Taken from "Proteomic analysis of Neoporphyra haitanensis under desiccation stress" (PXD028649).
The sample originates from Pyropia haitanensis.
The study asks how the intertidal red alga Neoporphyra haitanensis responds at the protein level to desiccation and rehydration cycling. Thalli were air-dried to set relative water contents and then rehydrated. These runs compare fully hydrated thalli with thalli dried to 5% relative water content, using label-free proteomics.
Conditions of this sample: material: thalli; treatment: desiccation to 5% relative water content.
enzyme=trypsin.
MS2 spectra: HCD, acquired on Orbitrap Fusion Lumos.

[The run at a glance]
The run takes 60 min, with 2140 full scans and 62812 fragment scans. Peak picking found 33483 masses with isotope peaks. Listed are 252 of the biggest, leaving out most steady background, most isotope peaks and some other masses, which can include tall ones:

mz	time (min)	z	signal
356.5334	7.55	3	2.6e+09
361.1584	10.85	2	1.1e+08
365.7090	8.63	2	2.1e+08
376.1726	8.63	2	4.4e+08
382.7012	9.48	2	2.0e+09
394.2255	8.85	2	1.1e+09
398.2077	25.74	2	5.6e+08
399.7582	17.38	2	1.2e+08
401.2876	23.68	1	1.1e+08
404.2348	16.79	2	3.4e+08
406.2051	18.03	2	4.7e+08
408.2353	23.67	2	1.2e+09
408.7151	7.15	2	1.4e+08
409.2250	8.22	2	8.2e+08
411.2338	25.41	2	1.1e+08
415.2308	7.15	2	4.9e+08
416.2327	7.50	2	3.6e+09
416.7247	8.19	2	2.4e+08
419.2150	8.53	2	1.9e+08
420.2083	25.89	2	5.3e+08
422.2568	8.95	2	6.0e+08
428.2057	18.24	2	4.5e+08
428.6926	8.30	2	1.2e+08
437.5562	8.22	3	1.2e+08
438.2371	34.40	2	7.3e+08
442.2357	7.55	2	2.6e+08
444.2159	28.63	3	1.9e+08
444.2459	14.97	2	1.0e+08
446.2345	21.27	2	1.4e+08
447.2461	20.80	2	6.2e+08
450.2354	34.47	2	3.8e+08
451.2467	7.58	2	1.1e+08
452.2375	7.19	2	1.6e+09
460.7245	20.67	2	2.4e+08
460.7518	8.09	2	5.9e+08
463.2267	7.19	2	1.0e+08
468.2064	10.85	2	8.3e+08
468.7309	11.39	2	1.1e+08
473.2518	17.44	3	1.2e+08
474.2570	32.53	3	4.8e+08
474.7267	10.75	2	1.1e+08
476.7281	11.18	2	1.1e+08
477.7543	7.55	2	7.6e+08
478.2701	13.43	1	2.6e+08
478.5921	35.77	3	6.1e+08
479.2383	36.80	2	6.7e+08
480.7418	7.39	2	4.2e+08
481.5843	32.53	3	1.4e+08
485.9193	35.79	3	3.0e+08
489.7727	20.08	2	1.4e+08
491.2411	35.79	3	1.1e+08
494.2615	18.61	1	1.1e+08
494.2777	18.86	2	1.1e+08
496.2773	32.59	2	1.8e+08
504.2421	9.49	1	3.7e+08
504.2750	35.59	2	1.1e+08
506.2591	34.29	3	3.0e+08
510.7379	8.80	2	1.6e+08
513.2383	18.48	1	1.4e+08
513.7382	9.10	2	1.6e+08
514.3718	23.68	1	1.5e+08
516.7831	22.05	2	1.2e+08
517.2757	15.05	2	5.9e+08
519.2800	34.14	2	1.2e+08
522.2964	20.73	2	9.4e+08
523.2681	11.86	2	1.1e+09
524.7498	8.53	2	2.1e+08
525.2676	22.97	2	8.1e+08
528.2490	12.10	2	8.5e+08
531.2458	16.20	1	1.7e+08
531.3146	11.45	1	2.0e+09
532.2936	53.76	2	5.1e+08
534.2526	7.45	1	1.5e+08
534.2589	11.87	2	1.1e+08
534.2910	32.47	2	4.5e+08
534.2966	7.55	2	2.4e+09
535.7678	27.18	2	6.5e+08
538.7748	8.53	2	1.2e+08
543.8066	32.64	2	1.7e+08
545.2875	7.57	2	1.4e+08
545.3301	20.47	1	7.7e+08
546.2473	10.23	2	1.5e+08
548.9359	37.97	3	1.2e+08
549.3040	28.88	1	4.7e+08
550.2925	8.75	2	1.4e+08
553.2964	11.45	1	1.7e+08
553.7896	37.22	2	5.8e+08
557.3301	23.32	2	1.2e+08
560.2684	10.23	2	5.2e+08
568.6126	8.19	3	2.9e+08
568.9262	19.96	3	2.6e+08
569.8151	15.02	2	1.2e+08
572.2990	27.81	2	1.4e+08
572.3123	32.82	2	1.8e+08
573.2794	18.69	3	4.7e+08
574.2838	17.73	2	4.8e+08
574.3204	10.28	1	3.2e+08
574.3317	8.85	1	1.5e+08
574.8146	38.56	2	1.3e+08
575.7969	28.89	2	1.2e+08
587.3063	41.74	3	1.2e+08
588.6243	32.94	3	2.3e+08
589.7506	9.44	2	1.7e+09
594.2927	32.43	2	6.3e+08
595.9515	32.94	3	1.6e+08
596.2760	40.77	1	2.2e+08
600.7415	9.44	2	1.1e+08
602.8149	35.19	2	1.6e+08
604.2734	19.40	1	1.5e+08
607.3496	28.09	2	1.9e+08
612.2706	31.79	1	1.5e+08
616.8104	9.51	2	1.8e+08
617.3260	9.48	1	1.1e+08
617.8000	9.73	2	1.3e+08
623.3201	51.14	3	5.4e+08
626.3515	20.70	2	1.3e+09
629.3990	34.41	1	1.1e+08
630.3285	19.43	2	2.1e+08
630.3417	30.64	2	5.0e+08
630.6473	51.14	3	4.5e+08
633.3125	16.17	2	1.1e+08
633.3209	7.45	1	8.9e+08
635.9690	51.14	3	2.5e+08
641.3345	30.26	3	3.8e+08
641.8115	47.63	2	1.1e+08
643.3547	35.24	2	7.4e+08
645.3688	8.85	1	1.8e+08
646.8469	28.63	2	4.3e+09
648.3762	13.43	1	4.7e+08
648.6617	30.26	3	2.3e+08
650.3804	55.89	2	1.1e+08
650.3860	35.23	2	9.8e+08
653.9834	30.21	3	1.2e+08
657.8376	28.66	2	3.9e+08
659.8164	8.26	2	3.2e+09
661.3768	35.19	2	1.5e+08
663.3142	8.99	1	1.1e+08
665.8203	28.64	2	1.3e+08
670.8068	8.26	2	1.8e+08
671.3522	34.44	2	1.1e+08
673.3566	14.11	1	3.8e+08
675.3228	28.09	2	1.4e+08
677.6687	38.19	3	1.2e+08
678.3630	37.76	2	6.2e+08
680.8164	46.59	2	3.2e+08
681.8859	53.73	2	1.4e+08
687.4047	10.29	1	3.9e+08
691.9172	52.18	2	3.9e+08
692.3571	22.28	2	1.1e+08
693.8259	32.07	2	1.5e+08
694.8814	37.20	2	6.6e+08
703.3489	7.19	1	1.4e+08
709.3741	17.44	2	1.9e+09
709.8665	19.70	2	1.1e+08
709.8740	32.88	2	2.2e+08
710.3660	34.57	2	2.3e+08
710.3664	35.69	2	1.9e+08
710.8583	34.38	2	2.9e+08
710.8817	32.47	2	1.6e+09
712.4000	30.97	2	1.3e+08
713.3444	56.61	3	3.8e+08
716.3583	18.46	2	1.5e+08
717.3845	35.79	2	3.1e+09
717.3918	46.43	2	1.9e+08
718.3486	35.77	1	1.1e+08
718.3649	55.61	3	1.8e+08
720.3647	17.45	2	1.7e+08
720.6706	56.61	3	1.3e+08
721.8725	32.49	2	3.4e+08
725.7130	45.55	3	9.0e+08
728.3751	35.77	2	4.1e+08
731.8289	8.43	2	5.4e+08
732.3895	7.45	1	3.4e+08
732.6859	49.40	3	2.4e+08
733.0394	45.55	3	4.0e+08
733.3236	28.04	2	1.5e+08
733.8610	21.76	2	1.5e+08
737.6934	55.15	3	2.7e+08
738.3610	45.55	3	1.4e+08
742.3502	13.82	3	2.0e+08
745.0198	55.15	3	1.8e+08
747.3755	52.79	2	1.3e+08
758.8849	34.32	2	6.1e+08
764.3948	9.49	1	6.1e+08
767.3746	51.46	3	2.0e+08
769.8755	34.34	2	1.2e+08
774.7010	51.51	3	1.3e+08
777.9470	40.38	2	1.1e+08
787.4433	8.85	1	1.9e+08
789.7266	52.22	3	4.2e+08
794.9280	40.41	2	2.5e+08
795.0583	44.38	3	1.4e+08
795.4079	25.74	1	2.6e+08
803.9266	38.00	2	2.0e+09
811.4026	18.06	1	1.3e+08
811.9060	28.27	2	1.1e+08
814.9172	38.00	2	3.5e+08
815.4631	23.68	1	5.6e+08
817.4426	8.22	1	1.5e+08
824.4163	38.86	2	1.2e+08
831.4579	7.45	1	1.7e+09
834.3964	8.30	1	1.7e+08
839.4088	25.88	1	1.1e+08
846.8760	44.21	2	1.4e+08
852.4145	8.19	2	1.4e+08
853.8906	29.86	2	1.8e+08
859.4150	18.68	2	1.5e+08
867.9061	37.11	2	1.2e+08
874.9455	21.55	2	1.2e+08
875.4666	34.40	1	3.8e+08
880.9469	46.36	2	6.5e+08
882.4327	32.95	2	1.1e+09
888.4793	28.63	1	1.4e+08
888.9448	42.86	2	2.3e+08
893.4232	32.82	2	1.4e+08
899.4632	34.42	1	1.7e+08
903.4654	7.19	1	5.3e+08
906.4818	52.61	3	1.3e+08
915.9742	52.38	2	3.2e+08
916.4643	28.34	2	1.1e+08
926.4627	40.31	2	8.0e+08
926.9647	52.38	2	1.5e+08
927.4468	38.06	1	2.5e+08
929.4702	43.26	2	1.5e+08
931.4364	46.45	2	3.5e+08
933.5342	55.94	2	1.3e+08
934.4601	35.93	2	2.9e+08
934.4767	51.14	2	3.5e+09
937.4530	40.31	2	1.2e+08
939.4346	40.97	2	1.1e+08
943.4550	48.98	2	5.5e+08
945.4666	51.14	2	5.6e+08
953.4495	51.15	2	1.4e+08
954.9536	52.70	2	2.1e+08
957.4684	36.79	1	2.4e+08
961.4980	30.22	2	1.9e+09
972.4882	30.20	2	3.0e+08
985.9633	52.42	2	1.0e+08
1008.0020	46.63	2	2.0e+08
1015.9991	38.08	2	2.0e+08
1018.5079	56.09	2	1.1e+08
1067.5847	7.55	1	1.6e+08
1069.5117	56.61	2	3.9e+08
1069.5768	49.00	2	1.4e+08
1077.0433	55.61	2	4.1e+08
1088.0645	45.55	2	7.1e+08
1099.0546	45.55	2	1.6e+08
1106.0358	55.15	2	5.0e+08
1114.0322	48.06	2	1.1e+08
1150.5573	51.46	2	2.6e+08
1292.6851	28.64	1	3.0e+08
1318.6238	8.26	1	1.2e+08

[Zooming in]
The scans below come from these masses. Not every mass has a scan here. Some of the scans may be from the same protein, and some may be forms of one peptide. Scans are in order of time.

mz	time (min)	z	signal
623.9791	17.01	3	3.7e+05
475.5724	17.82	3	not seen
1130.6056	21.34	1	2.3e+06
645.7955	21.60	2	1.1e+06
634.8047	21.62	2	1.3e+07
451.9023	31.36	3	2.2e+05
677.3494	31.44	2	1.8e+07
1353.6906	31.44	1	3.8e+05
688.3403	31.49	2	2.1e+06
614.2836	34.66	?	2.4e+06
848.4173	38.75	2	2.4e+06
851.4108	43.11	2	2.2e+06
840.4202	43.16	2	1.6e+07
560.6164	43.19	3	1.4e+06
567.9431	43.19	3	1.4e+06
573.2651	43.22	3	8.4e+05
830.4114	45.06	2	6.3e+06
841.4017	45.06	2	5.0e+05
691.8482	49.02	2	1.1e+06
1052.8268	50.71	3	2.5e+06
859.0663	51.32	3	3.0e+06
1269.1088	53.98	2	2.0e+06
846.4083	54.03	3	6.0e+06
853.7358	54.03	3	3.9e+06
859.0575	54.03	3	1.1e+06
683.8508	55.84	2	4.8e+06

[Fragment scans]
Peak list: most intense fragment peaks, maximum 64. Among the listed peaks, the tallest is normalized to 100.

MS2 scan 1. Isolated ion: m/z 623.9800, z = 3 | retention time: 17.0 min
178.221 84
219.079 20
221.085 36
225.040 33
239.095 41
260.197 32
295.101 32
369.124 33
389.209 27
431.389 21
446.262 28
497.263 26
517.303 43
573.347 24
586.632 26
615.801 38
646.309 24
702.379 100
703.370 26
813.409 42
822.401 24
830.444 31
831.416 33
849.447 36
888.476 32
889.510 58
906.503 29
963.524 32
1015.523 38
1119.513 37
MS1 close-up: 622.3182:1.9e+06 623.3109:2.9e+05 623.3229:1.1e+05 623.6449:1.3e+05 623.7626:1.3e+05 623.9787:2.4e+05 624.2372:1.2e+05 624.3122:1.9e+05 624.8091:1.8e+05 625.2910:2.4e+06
Interpreted peaks:
  260.197 y2
  446.262 y4
  517.303 y5
  702.379 y7
  830.444 y8
  1015.523 y11
  497.263 b4
  813.409 y8-17
Putative IDs:
1) VM(ox)IHQPMGGAQGQAADIK as its M+2 isotope (confidence 0.60)
2) VMIHQPM(ox)GGAQGQAADIK as its M+2 isotope (confidence 0.25)

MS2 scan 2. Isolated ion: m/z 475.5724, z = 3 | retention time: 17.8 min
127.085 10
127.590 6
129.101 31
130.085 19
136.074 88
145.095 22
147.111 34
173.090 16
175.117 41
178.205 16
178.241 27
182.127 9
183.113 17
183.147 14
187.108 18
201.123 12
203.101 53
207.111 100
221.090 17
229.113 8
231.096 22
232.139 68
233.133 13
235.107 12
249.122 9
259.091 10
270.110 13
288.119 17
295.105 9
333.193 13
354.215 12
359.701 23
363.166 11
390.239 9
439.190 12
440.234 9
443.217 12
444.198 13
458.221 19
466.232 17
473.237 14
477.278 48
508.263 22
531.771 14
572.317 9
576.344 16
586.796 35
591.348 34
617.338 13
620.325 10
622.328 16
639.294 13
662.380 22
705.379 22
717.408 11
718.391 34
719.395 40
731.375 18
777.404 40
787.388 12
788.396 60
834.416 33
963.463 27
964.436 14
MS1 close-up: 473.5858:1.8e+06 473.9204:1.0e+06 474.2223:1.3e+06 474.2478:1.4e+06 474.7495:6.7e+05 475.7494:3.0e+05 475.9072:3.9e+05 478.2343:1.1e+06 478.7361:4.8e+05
Interpreted peaks:
  175.117 y1
  390.239 y3
  477.278 y4
  576.344 y5
  705.379 y6
  834.416 y7
  963.463 y8
  531.771 y9(2+)
  235.107 b2
  363.166 b3
  187.108 y3-17(2+)
  473.237 y8-18(2+)
  586.796 y10-18(2+)
  207.111 a2
Putative IDs:
1) SFQVEEEVSSKR (confidence 0.99)

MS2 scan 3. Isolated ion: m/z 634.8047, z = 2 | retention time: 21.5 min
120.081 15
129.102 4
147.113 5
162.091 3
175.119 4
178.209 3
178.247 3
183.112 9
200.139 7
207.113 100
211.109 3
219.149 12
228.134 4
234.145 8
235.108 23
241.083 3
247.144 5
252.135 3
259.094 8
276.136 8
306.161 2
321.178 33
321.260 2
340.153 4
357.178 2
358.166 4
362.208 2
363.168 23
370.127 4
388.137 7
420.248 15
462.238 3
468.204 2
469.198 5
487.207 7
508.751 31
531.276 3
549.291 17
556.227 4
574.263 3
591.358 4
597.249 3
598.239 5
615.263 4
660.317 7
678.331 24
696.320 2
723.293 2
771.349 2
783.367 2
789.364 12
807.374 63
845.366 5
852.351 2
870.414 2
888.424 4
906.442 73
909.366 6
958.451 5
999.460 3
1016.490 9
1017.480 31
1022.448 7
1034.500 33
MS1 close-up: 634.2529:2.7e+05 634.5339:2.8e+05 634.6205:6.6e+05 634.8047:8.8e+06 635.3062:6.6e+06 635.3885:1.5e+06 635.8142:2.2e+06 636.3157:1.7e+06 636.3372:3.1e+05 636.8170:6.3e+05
Against scan 2, the neutral mass is about 156.10 Da lighter. Recurring here: scan 2's b2 and b3. Moved by the same mass: that scan's y3 to 234.145 (y2 here), y4 to 321.178 (y3 here), y5 to 420.248 (y4 here), y6 to 549.291 (y5 here), y7 to 678.331 (y6 here).
Interpreted peaks:
  147.113 y1
  234.145 y2
  321.178 y3
  420.248 y4
  549.291 y5
  678.331 y6
  807.374 y7
  906.442 y8
  1034.500 y9
  235.108 b2
  363.168 b3
  462.238 b4
  129.102 y1-18
  531.276 y5-18
  660.317 y6-18
  789.364 y7-18
  888.424 y8-18
  1016.490 y9-18
  1017.480 y9-17
  508.751 y9-18(2+)
  207.113 a2
  200.139 int QV-28
  228.134 int QV
  241.083 int EE-18
  259.094 int EE
  276.136 int FQ
  357.178 int QVE
  370.127 int EEE-18
  388.137 int EEE
  487.207 int VEEE
  120.081 imm F
Putative IDs:
1) SFQVEEEVSSK (confidence 0.99)

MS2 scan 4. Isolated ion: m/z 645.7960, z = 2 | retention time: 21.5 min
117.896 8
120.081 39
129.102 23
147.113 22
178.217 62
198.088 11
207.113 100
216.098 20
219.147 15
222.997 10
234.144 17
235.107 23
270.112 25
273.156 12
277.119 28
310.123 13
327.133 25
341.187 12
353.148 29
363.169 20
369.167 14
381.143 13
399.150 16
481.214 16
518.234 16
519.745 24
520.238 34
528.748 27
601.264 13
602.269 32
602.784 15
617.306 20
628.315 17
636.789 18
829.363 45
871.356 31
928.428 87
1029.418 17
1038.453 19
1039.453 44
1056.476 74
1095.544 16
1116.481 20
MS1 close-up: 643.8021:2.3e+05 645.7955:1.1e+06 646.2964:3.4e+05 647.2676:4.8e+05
Against scan 3, the neutral mass is about 21.98 Da heavier. Shared peaks include scan 3's b2, b3, y1 and y2. Shifted by that mass: that scan's y7 to 829.363, y8 to 928.428, y9 to 1056.476.
Interpreted peaks:
  147.113 y1
  234.144 y2
  829.363 y7
  928.428 y8
  1056.476 y9
  528.748 y9(2+)
  602.269 y10(2+)
  235.107 b2
  363.169 b3
  871.356 b7
  129.102 y1-18
  1038.453 y9-18
  519.745 y9-18(2+)
  520.238 y9-17(2+)
  1039.453 b9-18
  207.113 a2
  636.789 prec-18(2+)
  120.081 imm F
Putative IDs:
1) SFQVEEEVSSK and a sodium ion in place of a proton (+21.982 Da), position not fixed by the fragments (confidence 0.90)

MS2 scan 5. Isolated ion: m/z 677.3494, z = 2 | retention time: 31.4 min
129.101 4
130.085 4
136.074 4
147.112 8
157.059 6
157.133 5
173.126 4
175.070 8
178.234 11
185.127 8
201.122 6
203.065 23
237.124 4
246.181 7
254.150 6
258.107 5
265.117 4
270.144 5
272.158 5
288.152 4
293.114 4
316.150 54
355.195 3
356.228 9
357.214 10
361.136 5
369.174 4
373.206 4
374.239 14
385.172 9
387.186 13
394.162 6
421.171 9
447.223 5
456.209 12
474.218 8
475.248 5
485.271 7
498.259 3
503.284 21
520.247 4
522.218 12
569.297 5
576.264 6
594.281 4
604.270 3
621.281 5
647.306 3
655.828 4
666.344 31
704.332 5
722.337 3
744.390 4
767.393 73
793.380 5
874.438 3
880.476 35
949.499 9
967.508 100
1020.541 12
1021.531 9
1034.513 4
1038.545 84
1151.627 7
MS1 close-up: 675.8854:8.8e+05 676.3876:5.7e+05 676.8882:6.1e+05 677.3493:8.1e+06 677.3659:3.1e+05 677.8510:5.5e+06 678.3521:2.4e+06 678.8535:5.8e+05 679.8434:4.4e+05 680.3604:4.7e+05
Interpreted peaks:
  147.112 y1
  246.181 y2
  374.239 y3
  503.284 y4
  666.344 y5
  767.393 y6
  880.476 y7
  967.508 y8
  1038.545 y9
  1151.627 y10
  203.065 b2
  316.150 b3
  387.186 b4
  474.218 b5
  129.101 y1-18
  130.085 y1-17
  356.228 y3-18
  357.214 y3-17
  485.271 y4-18
  949.499 y8-18
  475.248 y8-18(2+)
  1020.541 y9-18
  369.174 b4-18
  456.209 b5-18
  569.297 b6-18
  175.070 a2
  288.152 a3
  157.133 int IA-28
  173.126 int SL-28
  185.127 int IA
  201.122 int SL
  237.124 int TY-28
  254.150 int IAS-18
  258.107 int EQ
  265.117 int TY
  272.158 int IAS
  293.114 int YE
  373.206 int ASLT
  394.162 int TYE
  421.171 int YEQ
  522.218 int TYEQ
  136.074 imm Y
Putative IDs:
1) SDIASLTYEQVK (confidence 0.99)

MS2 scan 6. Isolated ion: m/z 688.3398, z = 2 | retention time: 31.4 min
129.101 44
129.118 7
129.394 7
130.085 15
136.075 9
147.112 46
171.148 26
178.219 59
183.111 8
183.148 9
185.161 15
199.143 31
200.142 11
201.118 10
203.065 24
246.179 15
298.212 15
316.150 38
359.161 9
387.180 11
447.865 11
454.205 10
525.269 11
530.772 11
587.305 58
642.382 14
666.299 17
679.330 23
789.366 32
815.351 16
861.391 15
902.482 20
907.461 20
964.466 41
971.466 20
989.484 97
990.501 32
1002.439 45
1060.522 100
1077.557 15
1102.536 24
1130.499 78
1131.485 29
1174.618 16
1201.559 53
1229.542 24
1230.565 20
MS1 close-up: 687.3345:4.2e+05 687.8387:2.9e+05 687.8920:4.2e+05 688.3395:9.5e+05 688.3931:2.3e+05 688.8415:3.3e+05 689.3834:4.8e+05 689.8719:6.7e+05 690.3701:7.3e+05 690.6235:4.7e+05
Against scan 5, this peptide measures about 21.98 Da heavier. Recurring here: scan 5's b2, b3, b4, y1 and y2. Moved by the same mass: that scan's y4 to 525.269, y6 to 789.366, y8 to 989.484, y9 to 1060.522.
Interpreted peaks:
  147.112 y1
  246.179 y2
  525.269 y4
  789.366 y6
  989.484 y8
  1060.522 y9
  530.772 y9(2+)
  203.065 b2
  316.150 b3
  387.180 b4
  587.305 b6
  1002.439 b9
  1130.499 b10
  1229.542 b11
  129.101 y1-18
  130.085 y1-17
  971.466 y8-18
  1201.559 a11
  679.330 prec-18(2+)
  136.075 imm Y
Putative IDs:
1) SDIASLTYEQVK + a sodium ion in place of a proton (+21.982 Da) (site open) (confidence 0.90)

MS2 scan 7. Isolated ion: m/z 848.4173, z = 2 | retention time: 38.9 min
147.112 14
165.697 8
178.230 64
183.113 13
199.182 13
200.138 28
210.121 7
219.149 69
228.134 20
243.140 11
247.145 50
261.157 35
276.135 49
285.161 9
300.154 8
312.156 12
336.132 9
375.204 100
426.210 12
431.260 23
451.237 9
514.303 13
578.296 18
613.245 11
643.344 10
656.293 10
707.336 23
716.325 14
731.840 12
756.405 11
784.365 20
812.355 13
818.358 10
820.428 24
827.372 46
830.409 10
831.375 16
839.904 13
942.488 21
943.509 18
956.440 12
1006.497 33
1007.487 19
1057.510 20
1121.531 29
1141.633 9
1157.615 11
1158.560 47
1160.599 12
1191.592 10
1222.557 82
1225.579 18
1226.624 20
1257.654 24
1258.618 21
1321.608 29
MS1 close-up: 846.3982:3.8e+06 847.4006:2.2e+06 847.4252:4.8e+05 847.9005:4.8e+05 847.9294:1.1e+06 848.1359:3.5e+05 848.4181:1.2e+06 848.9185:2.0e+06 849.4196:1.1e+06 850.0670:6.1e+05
Interpreted peaks:
  147.112 y1
  261.157 y2
  431.260 y4
  578.296 y5
  707.336 y6
  820.428 y7
  1006.497 y9
  1121.531 y10
  1222.557 y11
  1321.608 y12
  247.145 b2
  375.204 b3
  643.344 y6-64
  942.488 y9-64
  1057.510 y10-64
  1158.560 y11-64
  219.149 a2
  839.904 prec-17(2+)
  200.138 int QV-28
  228.134 int QV
  276.135 int FQ
  300.154 int GEI
Putative IDs:
1) VFQVTDGEIEM(ox)AVNK (confidence 0.99)

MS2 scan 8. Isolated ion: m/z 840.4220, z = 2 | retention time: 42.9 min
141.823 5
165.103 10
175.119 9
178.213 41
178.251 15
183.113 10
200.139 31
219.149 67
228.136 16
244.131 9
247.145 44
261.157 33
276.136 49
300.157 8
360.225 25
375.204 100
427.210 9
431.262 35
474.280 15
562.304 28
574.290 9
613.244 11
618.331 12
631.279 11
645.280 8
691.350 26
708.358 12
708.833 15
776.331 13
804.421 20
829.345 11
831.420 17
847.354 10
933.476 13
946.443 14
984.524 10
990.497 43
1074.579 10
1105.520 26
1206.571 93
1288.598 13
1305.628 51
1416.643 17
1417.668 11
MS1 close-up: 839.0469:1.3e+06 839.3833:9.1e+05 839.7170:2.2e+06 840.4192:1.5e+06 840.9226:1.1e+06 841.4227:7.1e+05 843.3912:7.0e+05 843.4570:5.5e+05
Compared with scan 7, this peptide measures about 15.99 Da lighter. Recurring here: scan 7's b2, b3, y2 and y4. Shifted by that mass: that scan's y5 to 562.304, y6 to 691.350, y7 to 804.421, y9 to 990.497, y10 to 1105.520.
Interpreted peaks:
  261.157 y2
  360.225 y3
  431.262 y4
  562.304 y5
  691.350 y6
  804.421 y7
  933.476 y8
  990.497 y9
  1105.520 y10
  1206.571 y11
  1305.628 y12
  247.145 b2
  375.204 b3
  474.280 b4
  244.131 y2-17
  1288.598 y12-17
  708.358 y13-18(2+)
  708.833 y13-17(2+)
  219.149 a2
  831.420 prec-18(2+)
  200.139 int QV-28
  228.136 int QV
  276.136 int FQ
  300.157 int GEI
Putative IDs:
1) VFQVTDGEIEMAVNK (confidence 0.99)

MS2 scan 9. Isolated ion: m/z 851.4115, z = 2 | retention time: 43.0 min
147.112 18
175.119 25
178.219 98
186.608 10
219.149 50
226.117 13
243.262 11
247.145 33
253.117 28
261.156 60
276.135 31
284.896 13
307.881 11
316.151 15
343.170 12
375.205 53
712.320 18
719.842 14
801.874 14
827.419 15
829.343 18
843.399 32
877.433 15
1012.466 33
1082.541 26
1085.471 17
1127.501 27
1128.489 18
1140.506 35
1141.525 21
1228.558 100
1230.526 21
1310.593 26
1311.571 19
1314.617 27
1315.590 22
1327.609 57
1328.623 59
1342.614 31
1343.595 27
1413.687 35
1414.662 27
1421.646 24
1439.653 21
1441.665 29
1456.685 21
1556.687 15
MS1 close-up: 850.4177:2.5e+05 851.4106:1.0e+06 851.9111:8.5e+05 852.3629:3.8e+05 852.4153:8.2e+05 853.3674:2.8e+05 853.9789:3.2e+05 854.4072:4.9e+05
Compared with scan 8, the neutral mass is about 21.98 Da heavier. Shared peaks include that scan's b2, b3 and y2. Shifted by that mass: scan 8's y9 to 1012.466, y10 to 1127.501, y11 to 1228.558, y12 to 1327.609.
Interpreted peaks:
  147.112 y1
  261.156 y2
  1012.466 y9
  1127.501 y10
  1228.558 y11
  1327.609 y12
  801.874 y14(2+)
  247.145 b2
  375.205 b3
  1140.506 b10
  1342.614 b12
  1441.665 b13
  1310.593 y12-17
  719.842 y13-17(2+)
  219.149 a2
  276.135 int FQ
  316.151 int VTD
  1328.623 y12 13C
Putative IDs:
1) VFQVTDGEIEMAVNK plus a sodium ion in place of a proton (+21.982 Da), site not determined (confidence 0.90)

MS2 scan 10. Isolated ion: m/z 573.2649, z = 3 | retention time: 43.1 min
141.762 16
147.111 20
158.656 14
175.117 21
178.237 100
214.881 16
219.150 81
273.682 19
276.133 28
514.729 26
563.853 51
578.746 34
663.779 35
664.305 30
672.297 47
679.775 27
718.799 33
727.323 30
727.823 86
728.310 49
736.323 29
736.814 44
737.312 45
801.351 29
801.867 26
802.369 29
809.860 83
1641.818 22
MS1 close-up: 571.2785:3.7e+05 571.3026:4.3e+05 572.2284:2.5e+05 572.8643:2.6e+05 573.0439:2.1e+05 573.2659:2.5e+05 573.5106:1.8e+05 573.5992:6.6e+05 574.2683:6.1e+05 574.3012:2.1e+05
Interpreted peaks:
  147.111 y1
  514.729 y9(2+)
  672.297 y12(2+)
  736.323 y13(2+)
  809.860 y14(2+)
  663.779 y12-17(2+)
  727.323 y13-18(2+)
  727.823 y13-17(2+)
  801.351 y14-17(2+)
  219.150 a2
  276.133 int FQ
Putative IDs:
1) VFQVTDGEIEMAVNK + a calcium ion in place of two protons (+37.947 Da) (site open) (confidence 0.40)

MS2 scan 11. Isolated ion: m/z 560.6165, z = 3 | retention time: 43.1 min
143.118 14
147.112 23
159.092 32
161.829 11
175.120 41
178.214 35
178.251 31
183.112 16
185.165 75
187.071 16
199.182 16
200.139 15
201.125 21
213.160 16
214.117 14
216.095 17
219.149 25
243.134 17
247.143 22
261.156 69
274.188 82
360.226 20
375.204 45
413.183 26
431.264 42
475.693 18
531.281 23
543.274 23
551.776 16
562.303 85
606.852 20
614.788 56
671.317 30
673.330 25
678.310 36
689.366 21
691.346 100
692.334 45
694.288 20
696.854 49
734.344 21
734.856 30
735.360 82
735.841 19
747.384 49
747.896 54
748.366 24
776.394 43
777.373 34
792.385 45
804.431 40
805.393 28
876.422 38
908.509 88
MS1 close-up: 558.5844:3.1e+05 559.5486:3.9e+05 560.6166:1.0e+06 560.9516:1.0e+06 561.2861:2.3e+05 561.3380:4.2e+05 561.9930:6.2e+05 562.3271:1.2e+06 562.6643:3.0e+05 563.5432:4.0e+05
Same neutral mass as scan 8, at another charge and at about the same time. Recurring here: scan 8's b2, b3, y2, y3, y4, y5, y6 and y7.
Interpreted peaks:
  147.112 y1
  261.156 y2
  360.226 y3
  431.264 y4
  562.303 y5
  691.346 y6
  804.431 y7
  247.143 b2
  375.204 b3
  876.422 b8
  673.330 b6-17
  219.149 a2
Putative IDs:
1) VFQVTDGEIEMAVNK (confidence 0.99)

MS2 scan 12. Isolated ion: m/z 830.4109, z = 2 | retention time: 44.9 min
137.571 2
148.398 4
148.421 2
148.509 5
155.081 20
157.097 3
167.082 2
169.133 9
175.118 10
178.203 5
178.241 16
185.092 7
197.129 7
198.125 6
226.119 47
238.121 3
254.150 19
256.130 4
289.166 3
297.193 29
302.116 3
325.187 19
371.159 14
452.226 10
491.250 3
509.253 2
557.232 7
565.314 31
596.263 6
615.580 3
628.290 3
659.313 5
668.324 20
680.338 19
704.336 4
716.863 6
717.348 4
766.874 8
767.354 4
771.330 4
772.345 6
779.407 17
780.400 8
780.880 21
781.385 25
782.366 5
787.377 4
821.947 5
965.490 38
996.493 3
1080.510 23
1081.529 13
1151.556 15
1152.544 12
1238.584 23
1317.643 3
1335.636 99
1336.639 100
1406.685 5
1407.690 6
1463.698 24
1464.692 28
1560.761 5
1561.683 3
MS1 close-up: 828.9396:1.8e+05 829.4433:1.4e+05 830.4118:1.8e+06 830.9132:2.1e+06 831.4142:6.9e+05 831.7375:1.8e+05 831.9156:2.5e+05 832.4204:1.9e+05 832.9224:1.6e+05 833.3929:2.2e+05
Interpreted peaks:
  175.118 y1
  289.166 y2
  452.226 y3
  565.314 y4
  680.338 y5
  779.407 y6
  965.490 y7
  1080.510 y8
  1151.556 y9
  1238.584 y10
  1335.636 y11
  668.324 y11(2+)
  1406.685 y12
  1463.698 y13
  1560.761 y14
  780.880 y14(2+)
  197.129 b2
  254.150 b3
  325.187 b4
  1317.643 y11-18
  659.313 y11-18(2+)
  169.133 a2
  297.193 a4
  155.081 int PG
  157.097 int PS-28
  167.082 int PS-18
  185.092 int PS
  226.119 int PGA
  238.121 int APS-18
  256.130 int APS
  302.116 int DW
  371.159 int PSAD
  491.250 int VDIY
  781.385 y14(2+) 13C
  1336.639 y11 13C
  1407.690 y12 13C
  1464.692 y13 13C
Putative IDs:
1) VPGAPSADWVDIYNR (confidence 0.99)

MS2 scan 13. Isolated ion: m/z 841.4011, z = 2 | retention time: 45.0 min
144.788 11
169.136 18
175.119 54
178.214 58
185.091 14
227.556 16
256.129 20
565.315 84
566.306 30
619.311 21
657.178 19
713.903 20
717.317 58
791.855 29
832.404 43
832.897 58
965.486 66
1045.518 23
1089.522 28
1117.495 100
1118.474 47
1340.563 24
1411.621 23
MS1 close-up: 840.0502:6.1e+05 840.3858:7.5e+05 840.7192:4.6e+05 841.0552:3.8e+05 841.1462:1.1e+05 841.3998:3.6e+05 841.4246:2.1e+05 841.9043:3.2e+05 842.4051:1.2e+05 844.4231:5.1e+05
Interpreted peaks: -
Putative IDs: no reliable match

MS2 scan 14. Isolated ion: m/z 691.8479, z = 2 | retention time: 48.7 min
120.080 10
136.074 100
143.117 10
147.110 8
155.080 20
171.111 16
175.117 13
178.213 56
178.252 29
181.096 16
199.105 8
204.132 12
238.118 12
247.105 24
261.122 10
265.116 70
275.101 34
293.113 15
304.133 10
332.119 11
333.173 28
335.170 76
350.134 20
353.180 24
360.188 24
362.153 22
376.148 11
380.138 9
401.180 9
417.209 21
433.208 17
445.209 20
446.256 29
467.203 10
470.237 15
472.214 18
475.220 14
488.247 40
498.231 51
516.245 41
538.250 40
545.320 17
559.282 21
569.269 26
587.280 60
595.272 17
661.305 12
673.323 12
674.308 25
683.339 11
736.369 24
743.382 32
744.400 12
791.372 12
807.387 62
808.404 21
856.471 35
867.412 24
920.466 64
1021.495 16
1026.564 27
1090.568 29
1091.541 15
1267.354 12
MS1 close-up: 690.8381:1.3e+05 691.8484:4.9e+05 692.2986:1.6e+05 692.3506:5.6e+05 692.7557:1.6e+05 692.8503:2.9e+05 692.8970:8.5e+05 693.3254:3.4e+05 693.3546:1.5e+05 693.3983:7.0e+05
Interpreted peaks:
  147.110 y1
  204.132 y2
  333.173 y3
  446.256 y4
  545.320 y5
  807.387 y7
  920.466 y8
  1090.568 y10
  293.113 b2
  350.134 b3
  743.382 y7-64
  856.471 y8-64
  275.101 b2-18
  332.119 b3-18
  445.209 b4-18
  673.323 b6-18
  265.116 a2
  683.339 prec-17(2+)
  360.188 int M(ox)VI
  376.148 int IDM(ox)
  475.220 int IDM(ox)V
  136.074 imm Y
Putative IDs:
1) EYGLIDM(ox)VIEGK (confidence 0.99)

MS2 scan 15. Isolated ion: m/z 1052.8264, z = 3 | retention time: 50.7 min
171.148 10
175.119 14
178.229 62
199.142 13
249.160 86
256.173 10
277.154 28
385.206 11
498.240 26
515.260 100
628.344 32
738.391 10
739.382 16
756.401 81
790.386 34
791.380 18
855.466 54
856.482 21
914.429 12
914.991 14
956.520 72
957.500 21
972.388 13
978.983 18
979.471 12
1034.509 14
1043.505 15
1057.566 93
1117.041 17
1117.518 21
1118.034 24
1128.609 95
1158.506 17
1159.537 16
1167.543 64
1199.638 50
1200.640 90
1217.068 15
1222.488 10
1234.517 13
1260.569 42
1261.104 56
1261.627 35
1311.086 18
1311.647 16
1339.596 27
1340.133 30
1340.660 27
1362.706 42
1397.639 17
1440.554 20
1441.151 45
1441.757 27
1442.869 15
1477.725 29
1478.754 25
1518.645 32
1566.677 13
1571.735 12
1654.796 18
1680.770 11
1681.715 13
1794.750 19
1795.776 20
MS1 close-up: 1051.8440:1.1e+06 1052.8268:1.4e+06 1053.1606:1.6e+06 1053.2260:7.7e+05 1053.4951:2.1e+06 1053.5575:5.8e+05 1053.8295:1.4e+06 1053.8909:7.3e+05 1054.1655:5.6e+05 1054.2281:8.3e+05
Interpreted peaks:
  175.119 y1
  515.260 y5
  628.344 y6
  756.401 y7
  855.466 y8
  956.520 y9
  1057.566 y10
  1128.609 y11
  1199.638 y12
  1362.706 y13
  1477.725 y14
  739.382 y14(2+)
  978.983 y19(2+)
  1043.505 y20(2+)
  1117.041 y21(2+)
  1167.543 y22(2+)
  1217.068 y23(2+)
  277.154 b2
  1566.677 b15
  1794.750 b17
  498.240 y5-17
  738.391 y7-18
  249.160 a2
Putative IDs:
1) LYSDGTSVTFEETGGIDYAATTVQLPGGER with a sodium ion in place of a proton (+21.982 Da); the site is not settled (confidence 0.90)

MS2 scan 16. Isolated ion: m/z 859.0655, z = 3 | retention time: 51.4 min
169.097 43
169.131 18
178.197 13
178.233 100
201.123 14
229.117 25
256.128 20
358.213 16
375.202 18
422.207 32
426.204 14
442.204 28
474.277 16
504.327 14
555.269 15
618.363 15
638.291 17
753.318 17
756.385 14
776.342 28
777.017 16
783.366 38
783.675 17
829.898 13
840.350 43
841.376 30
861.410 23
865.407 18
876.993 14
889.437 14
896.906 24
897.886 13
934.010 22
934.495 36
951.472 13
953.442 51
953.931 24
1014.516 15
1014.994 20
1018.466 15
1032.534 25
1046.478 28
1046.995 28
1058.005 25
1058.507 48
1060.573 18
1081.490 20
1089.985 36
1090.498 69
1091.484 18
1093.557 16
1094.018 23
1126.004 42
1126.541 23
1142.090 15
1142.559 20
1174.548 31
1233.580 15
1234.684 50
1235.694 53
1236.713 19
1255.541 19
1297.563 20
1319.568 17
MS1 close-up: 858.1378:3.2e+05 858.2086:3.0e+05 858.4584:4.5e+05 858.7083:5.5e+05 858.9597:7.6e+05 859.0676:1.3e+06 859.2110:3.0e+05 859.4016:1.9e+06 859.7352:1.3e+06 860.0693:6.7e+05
Interpreted peaks:
  422.207 y4
  638.291 y6
  753.318 y7
  840.350 y8
  953.442 y9
  1081.490 y10
  896.906 y17(2+)
  1046.478 y20(2+)
  1089.985 y21(2+)
  229.117 b2
  358.213 y4-64
  776.342 y8-64
  1255.541 y12-64
  1058.005 y21-64(2+)
  201.123 a2
  1058.507 y21-64(2+) 13C
Putative IDs:
1) IDPASGEIAGVFVSEQLSDTDM(ox)GAK, carrying a sodium ion in place of a proton (+21.982 Da) at an undetermined site (confidence 0.40)

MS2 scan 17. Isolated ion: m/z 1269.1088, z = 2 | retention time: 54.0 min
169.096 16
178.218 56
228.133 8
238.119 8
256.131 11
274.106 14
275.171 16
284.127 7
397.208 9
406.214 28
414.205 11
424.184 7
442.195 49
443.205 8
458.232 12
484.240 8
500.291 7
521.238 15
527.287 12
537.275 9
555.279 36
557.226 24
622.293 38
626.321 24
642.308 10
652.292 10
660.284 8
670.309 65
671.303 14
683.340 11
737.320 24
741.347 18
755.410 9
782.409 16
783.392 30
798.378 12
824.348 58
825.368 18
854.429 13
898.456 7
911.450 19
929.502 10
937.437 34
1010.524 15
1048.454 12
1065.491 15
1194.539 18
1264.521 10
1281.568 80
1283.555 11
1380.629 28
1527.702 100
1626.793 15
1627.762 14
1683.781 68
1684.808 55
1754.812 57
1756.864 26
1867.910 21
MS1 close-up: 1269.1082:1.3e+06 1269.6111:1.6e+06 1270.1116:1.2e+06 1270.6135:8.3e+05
Interpreted peaks:
  275.171 y3
  406.214 y4
  521.238 y5
  622.293 y6
  737.320 y7
  824.348 y8
  937.437 y9
  1065.491 y10
  1194.539 y11
  1281.568 y12
  1380.629 y13
  1527.702 y14
  1626.793 y15
  1683.781 y16
  1754.812 y17
  1867.910 y18
  397.208 b4
  484.240 b5
  670.309 b7
  783.392 b8
  854.429 b9
  911.450 b10
  1010.524 b11
  1048.454 y10-17
  1264.521 y12-17
  652.292 b7-18
  642.308 a7
  169.096 int PA
  228.133 int AGV
  238.119 int PAS-18
  256.131 int PAS
  274.106 int SGE
  284.127 int DPA
  442.195 int PASGE
  555.279 int PASGEI
Putative IDs:
1) IDPASGEIAGVFVSEQLSDTDMGAK (confidence 0.99)

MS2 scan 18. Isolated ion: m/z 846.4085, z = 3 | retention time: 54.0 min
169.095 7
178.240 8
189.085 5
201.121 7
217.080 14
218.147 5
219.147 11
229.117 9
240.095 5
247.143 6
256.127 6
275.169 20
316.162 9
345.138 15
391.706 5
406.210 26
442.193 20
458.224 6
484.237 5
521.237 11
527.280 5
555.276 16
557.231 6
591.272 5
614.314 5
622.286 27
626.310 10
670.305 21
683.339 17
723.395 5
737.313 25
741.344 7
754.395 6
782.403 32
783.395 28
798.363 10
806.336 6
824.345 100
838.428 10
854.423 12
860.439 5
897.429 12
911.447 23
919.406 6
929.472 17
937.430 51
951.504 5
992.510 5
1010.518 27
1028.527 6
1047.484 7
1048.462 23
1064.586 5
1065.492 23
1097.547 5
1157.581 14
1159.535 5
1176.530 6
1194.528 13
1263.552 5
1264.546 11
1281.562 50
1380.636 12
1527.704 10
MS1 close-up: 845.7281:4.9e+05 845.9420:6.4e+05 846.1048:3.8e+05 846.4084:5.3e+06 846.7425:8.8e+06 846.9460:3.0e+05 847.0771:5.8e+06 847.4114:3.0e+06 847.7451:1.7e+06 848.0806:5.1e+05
Same neutral mass as scan 17, at another charge and at about the same time. Recurring here: that scan's y7, y8, y9, y10, y11, y12, y13 and y14.
Interpreted peaks:
  218.147 y2
  275.169 y3
  406.210 y4
  521.237 y5
  622.286 y6
  737.313 y7
  824.345 y8
  937.430 y9
  1065.492 y10
  1194.528 y11
  1281.562 y12
  1380.636 y13
  1527.704 y14
  229.117 b2
  484.237 b5
  670.305 b7
  783.395 b8
  854.423 b9
  911.447 b10
  1010.518 b11
  1157.581 b12
  806.336 y8-18
  919.406 y9-18
  1047.484 y10-18
  1048.462 y10-17
  1176.530 y11-18
  1263.552 y12-18
  1264.546 y12-17
  992.510 b11-18
  201.121 a2
  169.095 int PA
  189.085 int SE-28
  217.080 int SE
  219.147 int VF-28
  247.143 int VF
  256.127 int PAS
  345.138 int SEQ
  442.193 int PASGE
  458.224 int SEQL
  555.276 int PASGEI
Putative IDs:
1) IDPASGEIAGVFVSEQLSDTDMGAK (confidence 0.99)

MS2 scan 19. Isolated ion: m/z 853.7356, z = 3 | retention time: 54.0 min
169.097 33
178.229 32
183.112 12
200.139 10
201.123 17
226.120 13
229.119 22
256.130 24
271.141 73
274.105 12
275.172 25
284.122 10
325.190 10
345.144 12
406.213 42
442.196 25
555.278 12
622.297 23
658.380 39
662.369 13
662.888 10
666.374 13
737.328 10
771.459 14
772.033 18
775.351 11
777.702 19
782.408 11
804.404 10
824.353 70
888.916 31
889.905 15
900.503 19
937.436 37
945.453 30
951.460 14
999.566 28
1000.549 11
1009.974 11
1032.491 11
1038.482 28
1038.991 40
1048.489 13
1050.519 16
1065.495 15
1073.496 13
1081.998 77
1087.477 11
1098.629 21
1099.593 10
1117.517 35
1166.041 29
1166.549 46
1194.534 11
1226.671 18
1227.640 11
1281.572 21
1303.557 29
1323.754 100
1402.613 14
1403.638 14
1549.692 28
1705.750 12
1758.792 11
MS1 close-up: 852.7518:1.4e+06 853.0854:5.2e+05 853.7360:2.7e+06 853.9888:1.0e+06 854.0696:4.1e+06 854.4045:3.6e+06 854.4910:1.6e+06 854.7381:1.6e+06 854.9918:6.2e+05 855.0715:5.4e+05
Compared with scan 18, this peptide measures about 21.98 Da heavier. Shared peaks include scan 18's b2, y3, y4, y6, y7, y8, y9 and y10. Moved by the same mass: that scan's y12 to 1303.557, y13 to 1402.613, y14 to 1549.692.
Interpreted peaks:
  275.172 y3
  406.213 y4
  622.297 y6
  737.328 y7
  824.353 y8
  937.436 y9
  1065.495 y10
  1303.557 y12
  1402.613 y13
  1549.692 y14
  775.351 y14(2+)
  1705.750 y16
  888.916 y17(2+)
  945.453 y18(2+)
  1009.974 y19(2+)
  1038.482 y20(2+)
  1081.998 y21(2+)
  1117.517 y22(2+)
  1166.041 y23(2+)
  777.702 y23(3+)
  229.119 b2
  200.139 y2-18
  1758.792 y17-18
  1073.496 y21-17(2+)
  201.123 a2
  169.097 int PA
  256.130 int PAS
  274.105 int SGE
  345.144 int ASGE
  442.196 int PASGE
  555.278 int PASGEI
  1038.991 y20(2+) 13C
  1166.549 y23(2+) 13C
Putative IDs:
1) IDPASGEIAGVFVSEQLSDTDMGAK with a sodium ion in place of a proton (+21.982 Da) (unlocalised) (confidence 0.90)

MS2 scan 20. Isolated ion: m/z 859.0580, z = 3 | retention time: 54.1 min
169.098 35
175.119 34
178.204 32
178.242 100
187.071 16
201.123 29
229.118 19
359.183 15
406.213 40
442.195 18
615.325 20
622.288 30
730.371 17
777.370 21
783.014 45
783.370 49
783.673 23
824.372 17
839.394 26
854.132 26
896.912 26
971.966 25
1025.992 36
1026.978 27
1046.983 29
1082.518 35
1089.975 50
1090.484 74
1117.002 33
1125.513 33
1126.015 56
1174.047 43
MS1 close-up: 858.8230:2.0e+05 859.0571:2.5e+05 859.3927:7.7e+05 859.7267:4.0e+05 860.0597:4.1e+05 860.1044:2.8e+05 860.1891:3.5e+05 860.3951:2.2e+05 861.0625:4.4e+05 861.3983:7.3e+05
Interpreted peaks:
  406.213 y4
  622.288 y6
  1089.975 y21(2+)
  1125.513 y22(2+)
  1174.047 y23(2+)
  229.118 b2
  1117.002 y22-17(2+)
  201.123 a2
  1090.484 y21(2+) 13C
  1126.015 y22(2+) 13C
Putative IDs:
1) IDPASGEIAGVFVSEQLSDTDMGAK and a calcium ion in place of two protons (+37.947 Da), position not fixed by the fragments (confidence 0.40)

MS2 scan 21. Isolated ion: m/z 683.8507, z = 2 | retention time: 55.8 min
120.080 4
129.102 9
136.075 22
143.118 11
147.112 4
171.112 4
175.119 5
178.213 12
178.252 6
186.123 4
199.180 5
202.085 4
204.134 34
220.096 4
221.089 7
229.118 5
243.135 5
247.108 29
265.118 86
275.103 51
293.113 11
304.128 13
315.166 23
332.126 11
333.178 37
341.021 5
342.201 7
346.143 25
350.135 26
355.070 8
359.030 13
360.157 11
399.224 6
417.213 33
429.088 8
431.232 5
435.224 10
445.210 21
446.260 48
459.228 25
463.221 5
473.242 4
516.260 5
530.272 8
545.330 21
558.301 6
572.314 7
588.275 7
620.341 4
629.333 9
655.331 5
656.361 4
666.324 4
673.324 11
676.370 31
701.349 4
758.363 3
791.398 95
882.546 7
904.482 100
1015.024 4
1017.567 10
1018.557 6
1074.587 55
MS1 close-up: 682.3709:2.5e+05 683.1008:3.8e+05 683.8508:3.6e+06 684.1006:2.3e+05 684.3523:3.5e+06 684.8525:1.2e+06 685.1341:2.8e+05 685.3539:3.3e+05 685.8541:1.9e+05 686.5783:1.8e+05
Against scan 14, this peptide measures about 15.99 Da lighter. Recurring here: scan 14's b2, b3, y1, y2, y3, y4 and y5. Moved by the same mass: scan 14's y7 to 791.398, y8 to 904.482, y10 to 1074.587.
Interpreted peaks:
  147.112 y1
  204.134 y2
  333.178 y3
  446.260 y4
  545.330 y5
  676.370 y6
  791.398 y7
  904.482 y8
  1017.567 y9
  1074.587 y10
  293.113 b2
  350.135 b3
  463.221 b4
  129.102 y1-18
  186.123 y2-18
  315.166 y3-18
  275.103 b2-18
  332.126 b3-18
  445.210 b4-18
  673.324 b6-18
  265.118 a2
  435.224 a4
  143.118 int GL-28
  171.112 int GL
  229.118 int ID
  243.135 int IE
  342.201 int LID
  346.143 int DMV
  360.157 int IDM
  399.224 int GLID
  459.228 int IDMV
  473.242 int LIDM
  136.075 imm Y
Putative IDs:
1) EYGLIDMVIEGK (confidence 0.99)

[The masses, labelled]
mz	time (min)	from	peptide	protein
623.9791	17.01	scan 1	VM(ox)IHQPMGGAQGQAADIK as its M+2 isotope (site uncertain)	Uncharacterized protein (A0ACC3C6S4)
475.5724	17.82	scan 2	SFQVEEEVSSKR	Uncharacterized protein (A0ACC3C4B0)
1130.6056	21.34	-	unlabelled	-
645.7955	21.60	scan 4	SFQVEEEVSSK, carrying a sodium ion in place of a proton (+21.982 Da) at an undetermined site	Uncharacterized protein (A0ACC3C4B0)
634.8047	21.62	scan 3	SFQVEEEVSSK	Uncharacterized protein (A0ACC3C4B0)
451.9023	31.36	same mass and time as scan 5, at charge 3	SDIASLTYEQVK	Uncharacterized protein (A0ACC3C4B0)
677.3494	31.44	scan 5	SDIASLTYEQVK	Uncharacterized protein (A0ACC3C4B0)
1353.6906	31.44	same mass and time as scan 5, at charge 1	SDIASLTYEQVK	Uncharacterized protein (A0ACC3C4B0)
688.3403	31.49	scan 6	SDIASLTYEQVK with a sodium ion in place of a proton (+21.982 Da) (unlocalised)	Uncharacterized protein (A0ACC3C4B0)
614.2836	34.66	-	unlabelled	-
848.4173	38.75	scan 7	VFQVTDGEIEM(ox)AVNK	Uncharacterized protein (A0ACC3C4B0)
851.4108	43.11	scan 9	VFQVTDGEIEMAVNK, carrying a sodium ion in place of a proton (+21.982 Da) at an undetermined site	Uncharacterized protein (A0ACC3C4B0)
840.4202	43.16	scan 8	VFQVTDGEIEMAVNK	Uncharacterized protein (A0ACC3C4B0)
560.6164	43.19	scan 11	VFQVTDGEIEMAVNK	Uncharacterized protein (A0ACC3C4B0)
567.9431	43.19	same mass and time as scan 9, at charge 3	VFQVTDGEIEMAVNK + a sodium ion in place of a proton (+21.982 Da) (site open)	Uncharacterized protein (A0ACC3C4B0)
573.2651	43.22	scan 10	VFQVTDGEIEMAVNK with a calcium ion in place of two protons (+37.947 Da); the site is not settled (only a guess)	Uncharacterized protein (A0ACC3C4B0), if the peptide is right
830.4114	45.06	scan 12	VPGAPSADWVDIYNR	Uncharacterized protein (A0ACC3C6S4)
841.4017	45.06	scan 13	unlabelled	-
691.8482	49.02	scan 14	EYGLIDM(ox)VIEGK	Uncharacterized protein (A0ACC3C6S4)
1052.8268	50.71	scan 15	LYSDGTSVTFEETGGIDYAATTVQLPGGER, carrying a sodium ion in place of a proton (+21.982 Da) at an undetermined site	Uncharacterized protein (A0ACC3C4B0)
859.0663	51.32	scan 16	IDPASGEIAGVFVSEQLSDTDM(ox)GAK + a sodium ion in place of a proton (+21.982 Da) (site open) (only a guess)	Uncharacterized protein (A0ACC3C4B0), if the peptide is right
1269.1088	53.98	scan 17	IDPASGEIAGVFVSEQLSDTDMGAK	Uncharacterized protein (A0ACC3C4B0)
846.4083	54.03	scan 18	IDPASGEIAGVFVSEQLSDTDMGAK	Uncharacterized protein (A0ACC3C4B0)
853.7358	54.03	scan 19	IDPASGEIAGVFVSEQLSDTDMGAK and a sodium ion in place of a proton (+21.982 Da), position not fixed by the fragments	Uncharacterized protein (A0ACC3C4B0)
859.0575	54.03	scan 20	IDPASGEIAGVFVSEQLSDTDMGAK with a calcium ion in place of two protons (+37.947 Da); the site is not settled (only a guess)	Uncharacterized protein (A0ACC3C4B0), if the peptide is right
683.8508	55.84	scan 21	EYGLIDMVIEGK	Uncharacterized protein (A0ACC3C6S4)

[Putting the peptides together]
- Scans 1, 12, 14 and 21: 3 peptides of Uncharacterized protein (I4F81_008442, A0ACC3C6S4, Pyropia yezoensis). These scans cover residues 57-71, 168-185 and 230-241 of its 245 residues.
- Scans 2, 3, 4, 5, 6, 7, 8, 9, 11, 15, 17, 18 and 19: 6 peptides of Uncharacterized protein (I4F81_007518, A0ACC3C4B0, Pyropia yezoensis). These scans cover residues 323-334, 371-382, 410-439 and 517-556 of its 574 residues. Scans 10, 16 and 20 may belong here too.